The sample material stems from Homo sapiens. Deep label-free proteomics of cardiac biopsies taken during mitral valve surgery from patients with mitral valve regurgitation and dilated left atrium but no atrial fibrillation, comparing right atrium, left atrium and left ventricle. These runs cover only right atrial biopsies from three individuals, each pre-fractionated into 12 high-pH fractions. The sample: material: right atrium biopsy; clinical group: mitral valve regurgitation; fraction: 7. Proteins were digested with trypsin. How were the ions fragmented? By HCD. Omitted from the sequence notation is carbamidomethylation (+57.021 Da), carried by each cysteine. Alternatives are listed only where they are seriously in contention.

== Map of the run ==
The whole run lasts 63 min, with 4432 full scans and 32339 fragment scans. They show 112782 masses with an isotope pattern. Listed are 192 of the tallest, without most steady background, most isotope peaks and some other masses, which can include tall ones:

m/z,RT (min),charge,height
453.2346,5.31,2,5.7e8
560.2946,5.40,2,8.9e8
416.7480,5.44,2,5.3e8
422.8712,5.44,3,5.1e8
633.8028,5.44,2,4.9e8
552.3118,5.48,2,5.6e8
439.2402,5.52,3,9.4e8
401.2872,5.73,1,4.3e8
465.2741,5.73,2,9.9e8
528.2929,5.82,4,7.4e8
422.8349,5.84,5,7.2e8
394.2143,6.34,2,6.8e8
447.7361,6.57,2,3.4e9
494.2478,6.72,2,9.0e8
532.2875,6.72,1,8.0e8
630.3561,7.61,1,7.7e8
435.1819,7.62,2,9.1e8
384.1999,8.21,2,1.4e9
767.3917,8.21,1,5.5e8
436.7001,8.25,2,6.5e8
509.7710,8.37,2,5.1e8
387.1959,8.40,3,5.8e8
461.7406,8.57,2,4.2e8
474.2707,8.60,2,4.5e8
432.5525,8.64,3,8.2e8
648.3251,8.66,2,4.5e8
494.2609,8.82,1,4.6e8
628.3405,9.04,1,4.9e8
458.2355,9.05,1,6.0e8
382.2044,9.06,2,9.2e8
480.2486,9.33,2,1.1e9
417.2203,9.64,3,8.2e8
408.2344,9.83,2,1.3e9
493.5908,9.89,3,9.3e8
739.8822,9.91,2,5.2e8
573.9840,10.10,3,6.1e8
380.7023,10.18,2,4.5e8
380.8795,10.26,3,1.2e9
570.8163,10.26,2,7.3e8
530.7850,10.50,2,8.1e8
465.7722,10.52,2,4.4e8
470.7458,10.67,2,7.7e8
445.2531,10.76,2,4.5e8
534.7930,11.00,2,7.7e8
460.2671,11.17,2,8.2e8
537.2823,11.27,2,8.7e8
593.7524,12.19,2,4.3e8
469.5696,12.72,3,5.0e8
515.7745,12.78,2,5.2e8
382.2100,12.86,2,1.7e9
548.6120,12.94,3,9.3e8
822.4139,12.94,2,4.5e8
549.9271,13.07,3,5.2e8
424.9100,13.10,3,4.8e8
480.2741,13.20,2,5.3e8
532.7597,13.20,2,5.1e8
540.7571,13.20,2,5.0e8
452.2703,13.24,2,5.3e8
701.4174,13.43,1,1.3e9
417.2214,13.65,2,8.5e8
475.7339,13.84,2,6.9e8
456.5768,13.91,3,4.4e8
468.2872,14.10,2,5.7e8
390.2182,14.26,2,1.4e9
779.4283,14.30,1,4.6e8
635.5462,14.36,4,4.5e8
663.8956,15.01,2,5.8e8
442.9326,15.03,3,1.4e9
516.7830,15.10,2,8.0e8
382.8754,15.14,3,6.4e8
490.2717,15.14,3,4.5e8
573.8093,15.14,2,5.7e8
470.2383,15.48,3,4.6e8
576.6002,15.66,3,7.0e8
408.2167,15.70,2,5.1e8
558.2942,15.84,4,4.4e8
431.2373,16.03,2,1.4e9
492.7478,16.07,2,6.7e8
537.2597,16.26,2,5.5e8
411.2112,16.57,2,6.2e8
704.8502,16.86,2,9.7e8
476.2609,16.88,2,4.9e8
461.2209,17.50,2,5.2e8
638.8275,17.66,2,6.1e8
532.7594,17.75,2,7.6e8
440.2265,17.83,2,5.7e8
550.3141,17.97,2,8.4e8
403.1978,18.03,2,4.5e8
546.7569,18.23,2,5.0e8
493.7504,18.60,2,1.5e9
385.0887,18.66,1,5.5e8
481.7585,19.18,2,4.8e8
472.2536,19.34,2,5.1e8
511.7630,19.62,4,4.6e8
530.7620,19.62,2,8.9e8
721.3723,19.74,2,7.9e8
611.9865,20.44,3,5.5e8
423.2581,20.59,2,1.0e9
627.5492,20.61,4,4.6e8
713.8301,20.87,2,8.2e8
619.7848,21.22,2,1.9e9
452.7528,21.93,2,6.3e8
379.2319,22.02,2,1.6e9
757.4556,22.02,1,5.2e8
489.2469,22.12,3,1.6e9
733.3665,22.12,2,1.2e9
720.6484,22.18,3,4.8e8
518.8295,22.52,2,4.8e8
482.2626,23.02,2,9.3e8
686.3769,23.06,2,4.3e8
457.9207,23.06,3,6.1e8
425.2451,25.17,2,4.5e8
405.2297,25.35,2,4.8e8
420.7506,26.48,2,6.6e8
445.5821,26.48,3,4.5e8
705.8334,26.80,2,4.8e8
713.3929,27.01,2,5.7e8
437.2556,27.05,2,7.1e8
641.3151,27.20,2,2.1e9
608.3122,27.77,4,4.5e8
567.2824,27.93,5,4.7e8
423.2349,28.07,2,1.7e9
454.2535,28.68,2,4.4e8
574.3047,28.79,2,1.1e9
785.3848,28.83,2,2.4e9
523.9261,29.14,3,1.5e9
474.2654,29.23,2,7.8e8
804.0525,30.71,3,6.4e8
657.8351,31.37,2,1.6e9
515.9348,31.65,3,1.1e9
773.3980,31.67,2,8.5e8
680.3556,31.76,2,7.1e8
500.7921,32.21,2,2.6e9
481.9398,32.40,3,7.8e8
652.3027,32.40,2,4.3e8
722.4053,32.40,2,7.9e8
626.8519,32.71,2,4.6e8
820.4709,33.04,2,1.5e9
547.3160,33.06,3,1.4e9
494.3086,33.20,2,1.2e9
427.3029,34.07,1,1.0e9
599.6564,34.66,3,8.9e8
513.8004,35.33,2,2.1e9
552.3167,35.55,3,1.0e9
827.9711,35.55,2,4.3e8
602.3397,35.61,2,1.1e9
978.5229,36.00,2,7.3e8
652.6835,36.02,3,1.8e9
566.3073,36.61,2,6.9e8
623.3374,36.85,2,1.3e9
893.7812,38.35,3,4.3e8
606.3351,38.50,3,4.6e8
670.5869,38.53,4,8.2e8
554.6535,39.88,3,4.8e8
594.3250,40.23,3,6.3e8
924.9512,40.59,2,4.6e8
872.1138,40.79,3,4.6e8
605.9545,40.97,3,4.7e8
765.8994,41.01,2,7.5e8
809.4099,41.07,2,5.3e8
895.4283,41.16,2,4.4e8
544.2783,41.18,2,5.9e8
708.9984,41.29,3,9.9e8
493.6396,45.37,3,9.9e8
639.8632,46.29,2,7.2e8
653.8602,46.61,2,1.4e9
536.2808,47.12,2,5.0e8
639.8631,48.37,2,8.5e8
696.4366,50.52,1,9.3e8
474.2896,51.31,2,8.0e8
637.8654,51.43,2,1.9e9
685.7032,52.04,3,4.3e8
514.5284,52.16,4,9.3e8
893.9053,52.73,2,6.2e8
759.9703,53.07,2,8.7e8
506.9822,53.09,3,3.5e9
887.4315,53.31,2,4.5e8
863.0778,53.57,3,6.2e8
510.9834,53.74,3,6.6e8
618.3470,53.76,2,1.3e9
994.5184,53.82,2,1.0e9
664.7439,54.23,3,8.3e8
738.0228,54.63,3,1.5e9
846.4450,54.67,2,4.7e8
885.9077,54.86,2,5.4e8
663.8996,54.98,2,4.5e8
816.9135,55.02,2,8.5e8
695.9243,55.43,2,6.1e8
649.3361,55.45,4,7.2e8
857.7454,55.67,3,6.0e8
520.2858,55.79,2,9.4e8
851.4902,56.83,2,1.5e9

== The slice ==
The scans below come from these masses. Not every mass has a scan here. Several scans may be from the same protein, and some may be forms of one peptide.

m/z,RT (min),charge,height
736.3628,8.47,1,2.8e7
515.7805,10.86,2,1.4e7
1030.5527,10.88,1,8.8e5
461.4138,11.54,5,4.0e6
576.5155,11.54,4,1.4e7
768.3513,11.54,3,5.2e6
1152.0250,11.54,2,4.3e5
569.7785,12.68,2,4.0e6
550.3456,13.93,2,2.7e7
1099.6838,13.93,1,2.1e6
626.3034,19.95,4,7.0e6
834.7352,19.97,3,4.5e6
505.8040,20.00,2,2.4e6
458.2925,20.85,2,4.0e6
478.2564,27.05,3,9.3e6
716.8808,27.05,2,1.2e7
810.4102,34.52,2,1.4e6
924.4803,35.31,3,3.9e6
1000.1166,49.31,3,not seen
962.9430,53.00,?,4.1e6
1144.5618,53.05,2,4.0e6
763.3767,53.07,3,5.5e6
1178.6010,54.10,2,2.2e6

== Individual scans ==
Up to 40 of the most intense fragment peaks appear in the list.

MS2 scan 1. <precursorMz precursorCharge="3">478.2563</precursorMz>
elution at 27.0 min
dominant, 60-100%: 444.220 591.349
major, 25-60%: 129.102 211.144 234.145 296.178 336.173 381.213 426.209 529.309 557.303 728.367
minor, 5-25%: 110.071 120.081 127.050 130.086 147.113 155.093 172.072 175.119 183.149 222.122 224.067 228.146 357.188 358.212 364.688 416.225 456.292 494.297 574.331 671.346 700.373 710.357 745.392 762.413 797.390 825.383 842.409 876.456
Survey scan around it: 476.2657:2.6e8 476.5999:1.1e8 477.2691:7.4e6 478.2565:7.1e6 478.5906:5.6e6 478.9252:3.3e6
Peak assignments:
147.113 y1
234.145 y2
381.213 y3
494.297 y4
591.349 y5
296.178 y5^2+
762.413 y7
876.456 y8
228.146 b2
357.188 b3
444.220 b4
557.303 b5
671.346 b6
336.173 b6^2+
728.367 b7
364.688 b7^2+
842.409 b8
129.102 y1-H2O
130.086 y1-NH3
745.392 y7-NH3
426.209 b4-H2O
710.357 b7-H2O
825.383 b8-NH3
416.225 a4
529.309 a5
700.373 a7
172.072 internal NG
183.149 internal PL-CO
211.144 internal PL
358.212 internal PLF
120.081 immonium F
Putative IDs:
#1 RAESLNGNPLFSK	99%

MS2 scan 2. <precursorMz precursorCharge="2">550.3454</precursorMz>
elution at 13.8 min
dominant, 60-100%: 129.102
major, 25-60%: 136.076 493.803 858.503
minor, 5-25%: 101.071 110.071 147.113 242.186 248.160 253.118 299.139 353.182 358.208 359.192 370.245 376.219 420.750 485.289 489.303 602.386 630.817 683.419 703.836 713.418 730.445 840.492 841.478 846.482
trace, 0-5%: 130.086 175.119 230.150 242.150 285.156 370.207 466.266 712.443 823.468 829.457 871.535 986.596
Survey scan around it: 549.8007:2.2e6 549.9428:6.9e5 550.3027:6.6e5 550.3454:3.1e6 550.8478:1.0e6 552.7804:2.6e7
Peak assignments:
147.113 y1
248.160 y2
376.219 y3
489.303 y4
602.386 y5
730.445 y6
858.503 y7
986.596 y8
493.803 y8^2+
242.186 b2
370.245 b3
129.102 y1-H2O
130.086 y1-NH3
230.150 y2-H2O
358.208 y3-H2O
359.192 y3-NH3
713.418 y6-NH3
840.492 y7-H2O
841.478 y7-NH3
420.750 y7-H2O^2+
485.289 y8-NH3^2+
242.150 internal QL
370.207 internal QQL
101.071 immonium Q
Putative IDs:
#1 IKQQLLQTK	99%

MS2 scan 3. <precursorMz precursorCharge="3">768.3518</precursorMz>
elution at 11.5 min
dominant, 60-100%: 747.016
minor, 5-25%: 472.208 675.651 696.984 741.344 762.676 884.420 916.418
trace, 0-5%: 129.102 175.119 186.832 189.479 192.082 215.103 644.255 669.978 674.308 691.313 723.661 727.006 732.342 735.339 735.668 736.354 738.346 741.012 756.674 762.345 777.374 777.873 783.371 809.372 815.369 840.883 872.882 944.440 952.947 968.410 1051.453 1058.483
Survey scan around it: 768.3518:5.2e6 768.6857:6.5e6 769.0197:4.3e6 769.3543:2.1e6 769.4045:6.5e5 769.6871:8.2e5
Peak assignments:
175.119 y1
472.208 y3
644.255 y5
815.369 y14^2+
872.882 y15^2+
696.984 y18^3+
215.103 b2
674.308 b6
944.440 b9
1058.483 b10
916.418 b17^2+
968.410 y8-NH3
783.371 y14-CH4SO^2+
840.883 y15-CH4SO^2+
747.016 prec-CH4SO^3+
762.345 prec-H2O^3+
762.676 prec-NH3^3+
Putative IDs:
#1 VDSTRDQAANLM[Oxidation]ANRGDHCR	90%

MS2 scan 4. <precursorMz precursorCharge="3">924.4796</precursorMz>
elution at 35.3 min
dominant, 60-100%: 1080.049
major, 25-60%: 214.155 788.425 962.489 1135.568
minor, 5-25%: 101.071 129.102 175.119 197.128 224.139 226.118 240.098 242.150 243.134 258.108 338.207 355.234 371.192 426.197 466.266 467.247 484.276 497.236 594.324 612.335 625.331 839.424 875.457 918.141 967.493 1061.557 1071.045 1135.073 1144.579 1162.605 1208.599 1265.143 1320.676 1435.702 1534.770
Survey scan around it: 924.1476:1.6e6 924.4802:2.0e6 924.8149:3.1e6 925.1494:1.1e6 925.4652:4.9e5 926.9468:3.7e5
Peak assignments:
175.119 y1
788.425 y7
875.457 y8
962.489 y9
1061.557 y10
1162.605 y11
1320.676 y13
1435.702 y14
1534.770 y15
967.493 y19^2+
1080.049 y21^2+
1208.599 y23^2+
1265.143 y24^2+
242.150 b2
355.234 b3
484.276 b4
612.335 b5
1071.045 y21-H2O^2+
1135.073 y22-H2O^2+
1135.568 y22-NH3^2+
224.139 b2-H2O
338.207 b3-NH3
466.266 b4-H2O
467.247 b4-NH3
594.324 b5-H2O
101.071 a1
214.155 a2
918.141 prec-H2O^3+
226.118 internal QP
240.098 internal EQ-H2O
243.134 internal LE
258.108 internal EQ
371.192 internal LEQ
426.197 internal PQAE
497.236 internal PQAEA
625.331 internal PQAEAK
Putative IDs:
#1 QLLEQPQAEAKVN[Deamidated]GTTVSSPSTSLQR as its M+1 isotope	90%

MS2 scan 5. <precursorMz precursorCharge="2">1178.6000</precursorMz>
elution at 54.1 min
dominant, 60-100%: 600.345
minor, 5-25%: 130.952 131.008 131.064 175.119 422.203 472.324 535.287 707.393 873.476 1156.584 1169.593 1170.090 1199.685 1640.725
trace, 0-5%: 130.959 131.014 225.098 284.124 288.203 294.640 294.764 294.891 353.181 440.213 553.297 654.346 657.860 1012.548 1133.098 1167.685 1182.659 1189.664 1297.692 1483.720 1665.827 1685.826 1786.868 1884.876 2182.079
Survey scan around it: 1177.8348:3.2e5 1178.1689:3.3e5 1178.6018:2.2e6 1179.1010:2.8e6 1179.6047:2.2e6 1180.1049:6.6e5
Peak assignments:
175.119 y1
288.203 y2
472.324 y4
873.476 y8
1199.685 y11
600.345 y11^2+
657.860 y12^2+
707.393 y13^2+
353.181 b3
440.213 b4
553.297 b5
654.346 b6
1483.720 b13
1884.876 b17
2182.079 b20
1012.548 y9-NH3
1182.659 y11-NH3
1297.692 y12-NH3
1685.826 y15-NH3
1786.868 y16-NH3
422.203 b4-H2O
535.287 b5-H2O
1169.593 prec-H2O^2+
1170.090 prec-NH3^2+
Putative IDs:
#1 [Gln->pyro-Glu]-QIQSLTCEVDGLRGTNEALLR	99%

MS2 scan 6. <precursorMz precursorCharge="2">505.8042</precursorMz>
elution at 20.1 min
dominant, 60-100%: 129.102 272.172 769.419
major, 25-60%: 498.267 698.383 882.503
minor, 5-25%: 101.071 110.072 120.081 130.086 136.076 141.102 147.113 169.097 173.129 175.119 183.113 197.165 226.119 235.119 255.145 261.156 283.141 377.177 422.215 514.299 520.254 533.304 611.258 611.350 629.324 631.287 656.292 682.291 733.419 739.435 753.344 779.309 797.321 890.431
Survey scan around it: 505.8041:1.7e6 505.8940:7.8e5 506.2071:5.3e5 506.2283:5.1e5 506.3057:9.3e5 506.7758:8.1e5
Peak assignments:
175.119 y1
272.172 y2
498.267 y4
611.350 y5
698.383 y6
769.419 y7
882.503 y8
739.435 b7
255.145 y2-NH3
Putative IDs:
#1 KLASLPEPR	99%

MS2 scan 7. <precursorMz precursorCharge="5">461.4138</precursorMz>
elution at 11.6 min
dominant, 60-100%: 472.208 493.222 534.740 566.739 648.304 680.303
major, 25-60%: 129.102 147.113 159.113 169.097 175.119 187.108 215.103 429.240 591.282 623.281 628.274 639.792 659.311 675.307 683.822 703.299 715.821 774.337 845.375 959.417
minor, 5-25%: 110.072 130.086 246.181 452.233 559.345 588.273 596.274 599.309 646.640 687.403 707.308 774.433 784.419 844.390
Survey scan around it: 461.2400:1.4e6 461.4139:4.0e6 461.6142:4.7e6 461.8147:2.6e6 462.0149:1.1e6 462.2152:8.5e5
The same neutral mass as scan 3, in a different charge state and at about the same time. The peaks in common include scan 3's b2, y1 and y3.
Peak assignments:
175.119 y1
472.208 y3
493.222 y8^2+
566.739 y9^2+
623.281 y10^2+
680.303 y11^2+
715.821 y12^2+
215.103 b2
534.740 y9-CH4SO^2+
591.282 y10-CH4SO^2+
648.304 y11-CH4SO^2+
683.822 y12-CH4SO^2+
707.308 y12-NH3^2+
187.108 a2
110.072 immonium H
Putative IDs:
#1 VDSTRDQAANLM[Oxidation]ANRGDHCR	90%

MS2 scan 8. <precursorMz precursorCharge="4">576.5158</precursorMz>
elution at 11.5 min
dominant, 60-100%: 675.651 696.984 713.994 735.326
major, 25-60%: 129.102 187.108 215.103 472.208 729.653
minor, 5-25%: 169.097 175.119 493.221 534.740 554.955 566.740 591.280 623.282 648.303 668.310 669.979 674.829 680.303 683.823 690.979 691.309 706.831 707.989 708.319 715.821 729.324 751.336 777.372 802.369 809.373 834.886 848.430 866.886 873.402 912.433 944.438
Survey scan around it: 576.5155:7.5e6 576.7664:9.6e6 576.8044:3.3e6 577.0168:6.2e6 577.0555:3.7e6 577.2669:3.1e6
The same neutral mass as scan 3, at another charge and at about the same time. Shared peaks include that scan's b2, b9, y1, y3 and y18^3+.
Peak assignments:
175.119 y1
472.208 y3
493.221 y8^2+
566.740 y9^2+
623.282 y10^2+
680.303 y11^2+
715.821 y12^2+
751.336 y13^2+
696.984 y18^3+
735.326 y19^3+
215.103 b2
802.369 b7
873.402 b8
944.438 b9
534.740 y9-CH4SO^2+
591.280 y10-CH4SO^2+
648.303 y11-CH4SO^2+
683.823 y12-CH4SO^2+
187.108 a2
Putative IDs:
#1 VDSTRDQAANLM[Oxidation]ANRGDHCR	99%

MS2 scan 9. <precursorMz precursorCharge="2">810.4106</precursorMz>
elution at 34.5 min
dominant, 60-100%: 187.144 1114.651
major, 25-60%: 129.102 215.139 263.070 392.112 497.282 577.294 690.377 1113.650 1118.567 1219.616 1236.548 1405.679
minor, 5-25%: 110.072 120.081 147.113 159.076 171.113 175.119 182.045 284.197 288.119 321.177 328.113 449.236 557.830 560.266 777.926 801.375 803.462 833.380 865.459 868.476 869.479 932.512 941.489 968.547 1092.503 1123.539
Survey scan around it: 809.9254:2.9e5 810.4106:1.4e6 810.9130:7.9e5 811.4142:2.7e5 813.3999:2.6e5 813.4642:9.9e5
Peak assignments:
147.113 y1
321.177 y3
449.236 y4
577.294 y5
690.377 y6
803.462 y7
932.512 y8
1118.567 y10
1219.616 y11
1405.679 y13
215.139 b2
129.102 y1-H2O
560.266 y5-NH3
187.144 a2
159.076 internal TG
288.119 internal N[Deamidated]AT
Putative IDs:
#1 TLN[Deamidated]ATGEEIIQQSSK	98%

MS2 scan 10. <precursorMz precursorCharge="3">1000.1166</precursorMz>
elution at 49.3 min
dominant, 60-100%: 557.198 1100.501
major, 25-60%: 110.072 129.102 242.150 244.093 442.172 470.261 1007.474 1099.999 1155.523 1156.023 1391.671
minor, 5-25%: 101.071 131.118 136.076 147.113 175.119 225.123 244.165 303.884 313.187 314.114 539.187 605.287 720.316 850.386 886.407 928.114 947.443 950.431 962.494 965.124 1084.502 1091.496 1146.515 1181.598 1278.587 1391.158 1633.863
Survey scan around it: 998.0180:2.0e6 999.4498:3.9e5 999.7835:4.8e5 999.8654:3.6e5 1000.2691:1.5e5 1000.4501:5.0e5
Peak assignments:
147.113 y1
605.287 y5
720.316 y6
947.443 y8
1084.502 y9
850.386 y14^2+
950.431 y16^2+
1099.999 y19^2+
1278.587 y22^2+
129.102 y1-H2O
1091.496 y19-NH3^2+
1155.523 y20-H2O^2+
101.071 a1
110.072 immonium H
136.076 immonium Y
1100.501 y19^2+ M+1
1156.023 y20-H2O^2+ M+1
Putative IDs:
#1 QWQDLQ[Deamidated]GEIEAHTDVYHNLDENSQK	65%
#2 QWQ[Deamidated]DLQGEIEAHTDVYHNLDENSQK	10%
Too few site-determining ions to place the modification firmly.

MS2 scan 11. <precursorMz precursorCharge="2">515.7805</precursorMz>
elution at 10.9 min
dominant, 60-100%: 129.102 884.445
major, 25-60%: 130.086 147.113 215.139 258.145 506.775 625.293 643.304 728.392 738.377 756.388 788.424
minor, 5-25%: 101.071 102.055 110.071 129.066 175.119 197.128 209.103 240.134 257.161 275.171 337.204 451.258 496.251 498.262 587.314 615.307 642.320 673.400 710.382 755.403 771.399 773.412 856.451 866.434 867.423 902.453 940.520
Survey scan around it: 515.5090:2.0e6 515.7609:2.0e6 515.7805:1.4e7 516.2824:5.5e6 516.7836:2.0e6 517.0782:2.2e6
Peak assignments:
147.113 y1
275.171 y2
673.400 y5
337.204 y5^2+
788.424 y6
451.258 y7^2+
643.304 b5
756.388 b6
884.445 b7
129.102 y1-H2O
130.086 y1-NH3
257.161 y2-H2O
258.145 y2-NH3
771.399 y6-NH3
496.251 b4-H2O
625.293 b5-H2O
738.377 b6-H2O
866.434 b7-H2O
867.423 b7-NH3
102.055 a1
215.139 a2
615.307 a5
728.392 a6
856.451 a7
506.775 prec-H2O^2+
101.071 immonium Q
Putative IDs:
#1 EIDRELQK	99%

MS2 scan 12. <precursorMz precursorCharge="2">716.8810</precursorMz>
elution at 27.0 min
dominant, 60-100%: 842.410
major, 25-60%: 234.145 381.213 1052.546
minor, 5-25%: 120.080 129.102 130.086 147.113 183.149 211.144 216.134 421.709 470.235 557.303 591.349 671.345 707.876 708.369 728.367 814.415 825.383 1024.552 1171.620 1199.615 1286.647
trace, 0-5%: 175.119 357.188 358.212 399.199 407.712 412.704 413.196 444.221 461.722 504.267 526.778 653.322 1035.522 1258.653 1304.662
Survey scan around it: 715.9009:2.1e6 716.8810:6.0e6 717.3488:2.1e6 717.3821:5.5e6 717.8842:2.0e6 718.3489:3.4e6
Same neutral mass as scan 1, at another charge and at about the same time. The peaks in common include that scan's b5, b6, b7, b8, y1, y2, y3 and y5.
Peak assignments:
147.113 y1
234.145 y2
381.213 y3
591.349 y5
357.188 b3
444.221 b4
557.303 b5
671.345 b6
728.367 b7
842.410 b8
421.709 b8^2+
470.235 b9^2+
1052.546 b10
526.778 b10^2+
1199.615 b11
1286.647 b12
129.102 y1-H2O
130.086 y1-NH3
216.134 y2-H2O
1258.653 y12-H2O
825.383 b8-NH3
412.704 b8-H2O^2+
413.196 b8-NH3^2+
461.722 b9-NH3^2+
1035.522 b10-NH3
814.415 a8
1024.552 a10
1171.620 a11
707.876 prec-H2O^2+
708.369 prec-NH3^2+
183.149 internal PL-CO
211.144 internal PL
358.212 internal PLF
399.199 internal LNGN
120.080 immonium F
Putative IDs:
#1 RAESLNGNPLFSK	99%

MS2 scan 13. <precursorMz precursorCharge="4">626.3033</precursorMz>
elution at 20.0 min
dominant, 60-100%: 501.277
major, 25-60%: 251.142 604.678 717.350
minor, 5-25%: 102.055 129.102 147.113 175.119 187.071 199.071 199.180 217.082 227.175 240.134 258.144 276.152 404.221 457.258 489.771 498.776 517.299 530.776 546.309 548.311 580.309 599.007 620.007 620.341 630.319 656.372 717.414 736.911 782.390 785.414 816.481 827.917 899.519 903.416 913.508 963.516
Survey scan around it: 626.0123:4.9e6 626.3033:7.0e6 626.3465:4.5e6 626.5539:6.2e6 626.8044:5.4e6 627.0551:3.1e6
Peak assignments:
175.119 y1
404.221 y3
501.277 y4
251.142 y4^2+
630.319 y5
717.350 y6
903.416 y8
227.175 b2
199.180 a2
102.055 immonium E
Putative IDs:
#1 IISSHGCKVDNSSLTGESEPQTR	90%

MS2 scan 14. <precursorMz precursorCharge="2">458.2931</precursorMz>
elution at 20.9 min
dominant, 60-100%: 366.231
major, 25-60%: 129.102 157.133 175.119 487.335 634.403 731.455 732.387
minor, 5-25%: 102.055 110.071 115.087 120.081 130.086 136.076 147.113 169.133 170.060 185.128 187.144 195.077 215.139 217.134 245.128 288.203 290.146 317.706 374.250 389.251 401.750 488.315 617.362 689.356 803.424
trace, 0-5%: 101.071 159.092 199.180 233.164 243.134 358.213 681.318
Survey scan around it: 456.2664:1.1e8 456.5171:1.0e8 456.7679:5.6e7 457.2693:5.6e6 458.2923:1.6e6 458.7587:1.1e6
Peak assignments:
175.119 y1
374.250 y3
487.335 y4
634.403 y5
317.706 y5^2+
731.455 y6
366.231 y6^2+
401.750 y7^2+
185.128 b2
157.133 a2
217.134 internal PF-CO
245.128 internal PF
358.213 internal PFI
120.081 immonium F
Putative IDs:
#1 LAPFIAKR	99%

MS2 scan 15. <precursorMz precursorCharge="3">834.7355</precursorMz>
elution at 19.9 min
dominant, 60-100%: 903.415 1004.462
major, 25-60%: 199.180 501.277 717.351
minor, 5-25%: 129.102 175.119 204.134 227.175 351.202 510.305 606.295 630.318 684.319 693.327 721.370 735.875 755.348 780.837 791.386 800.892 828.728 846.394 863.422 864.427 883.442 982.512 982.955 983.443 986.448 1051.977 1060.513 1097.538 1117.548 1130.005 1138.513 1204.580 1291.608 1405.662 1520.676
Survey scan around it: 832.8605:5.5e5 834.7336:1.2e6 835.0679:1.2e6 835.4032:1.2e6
Same neutral mass as scan 13, in a different charge state and at about the same time. Shared peaks include scan 13's b2, y1, y4, y5, y6 and y8.
Peak assignments:
175.119 y1
501.277 y4
630.318 y5
717.351 y6
846.394 y7
903.415 y8
1004.462 y9
1117.548 y10
1204.580 y11
1291.608 y12
1405.662 y13
1520.676 y14
982.955 y18^2+
1138.513 y21^2+
227.175 b2
755.348 b7
883.442 b8
982.512 b9
1097.538 b10
606.295 b11^2+
693.327 b13^2+
986.448 y9-H2O
1130.005 y21-NH3^2+
684.319 b13-H2O^2+
791.386 b15-H2O^2+
199.180 a2
828.728 prec-H2O^3+
Putative IDs:
#1 IISSHGCKVDNSSLTGESEPQTR	99%

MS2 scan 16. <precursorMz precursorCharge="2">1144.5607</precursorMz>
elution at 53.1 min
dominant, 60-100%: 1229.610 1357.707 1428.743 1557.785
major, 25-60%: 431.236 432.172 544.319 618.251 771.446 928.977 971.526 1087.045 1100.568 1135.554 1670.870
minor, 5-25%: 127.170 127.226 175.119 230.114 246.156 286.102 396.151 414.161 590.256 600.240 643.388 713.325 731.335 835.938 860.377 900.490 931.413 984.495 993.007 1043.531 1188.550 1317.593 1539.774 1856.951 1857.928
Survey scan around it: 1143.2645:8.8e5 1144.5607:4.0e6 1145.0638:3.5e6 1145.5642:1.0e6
Peak assignments:
175.119 y1
246.156 y2
431.236 y4
544.319 y5
643.388 y6
771.446 y7
900.490 y8
971.526 y9
1100.568 y10
1229.610 y11
1357.707 y12
1428.743 y13
1557.785 y14
1670.870 y15
835.938 y15^2+
1856.951 y16
928.977 y16^2+
993.007 y17^2+
1043.531 y18^2+
1087.045 y19^2+
432.172 b4
618.251 b5
731.335 b6
860.377 b7
931.413 b8
1188.550 b10
1317.593 b11
1539.774 y14-H2O
984.495 y17-NH3^2+
286.102 b3-H2O
414.161 b4-H2O
600.240 b5-H2O
713.325 b6-H2O
590.256 a5
1135.554 prec-H2O^2+
230.114 internal TQ
Putative IDs:
#1 DSTQWLEAKEEAEQVLGQAR	99%

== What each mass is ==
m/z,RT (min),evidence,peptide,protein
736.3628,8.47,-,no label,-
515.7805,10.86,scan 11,EIDRELQK,DMD
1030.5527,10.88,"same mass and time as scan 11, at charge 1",EIDRELQK,DMD
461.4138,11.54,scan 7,VDSTRDQAANLM[Oxidation]ANRGDHCR,DMD
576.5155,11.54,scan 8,VDSTRDQAANLM[Oxidation]ANRGDHCR,DMD
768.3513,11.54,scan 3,VDSTRDQAANLM[Oxidation]ANRGDHCR,DMD
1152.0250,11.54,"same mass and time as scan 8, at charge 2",VDSTRDQAANLM[Oxidation]ANRGDHCR,DMD
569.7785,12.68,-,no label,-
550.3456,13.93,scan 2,IKQQLLQTK,DMD
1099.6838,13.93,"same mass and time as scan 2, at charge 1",IKQQLLQTK,DMD
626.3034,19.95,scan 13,IISSHGCKVDNSSLTGESEPQTR,ATP1A2
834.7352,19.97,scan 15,IISSHGCKVDNSSLTGESEPQTR,ATP1A2
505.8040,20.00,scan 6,KLASLPEPR,DMD
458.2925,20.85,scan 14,LAPFIAKR,FECH
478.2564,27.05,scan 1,RAESLNGNPLFSK,FECH
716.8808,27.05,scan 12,RAESLNGNPLFSK,FECH
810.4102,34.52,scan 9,TLN[Deamidated]ATGEEIIQQSSK,DMD
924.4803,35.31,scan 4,QLLEQPQAEAKVN[Deamidated]GTTVSSPSTSLQR as its M+1 isotope,DMD
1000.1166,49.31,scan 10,QWQDLQ[Deamidated]GEIEAHTDVYHNLDENSQK (uncertain),"DMD, if the peptide is right"
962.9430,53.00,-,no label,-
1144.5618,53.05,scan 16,DSTQWLEAKEEAEQVLGQAR,DMD
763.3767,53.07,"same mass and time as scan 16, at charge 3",DSTQWLEAKEEAEQVLGQAR,DMD
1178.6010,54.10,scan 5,[Gln->pyro-Glu]-QIQSLTCEVDGLRGTNEALLR,PRPH

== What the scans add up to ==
- Scans 1, 12 and 14: 2 peptides of Ferrochelatase, mitochondrial (FECH, P22830). These scans cover residues 107-114 and 367-379 of its 423 residues.
- Scans 2, 3, 4, 6, 7, 8, 9, 11 and 16: 7 peptides of Dystrophin (DMD, P11532). These scans cover residues 1731-1750, 1849-1857, 1899-1907, 1914-1921, 2161-2175, 2581-2600 and 3595-3620 of its 3685 residues. Scan 10 may belong here too.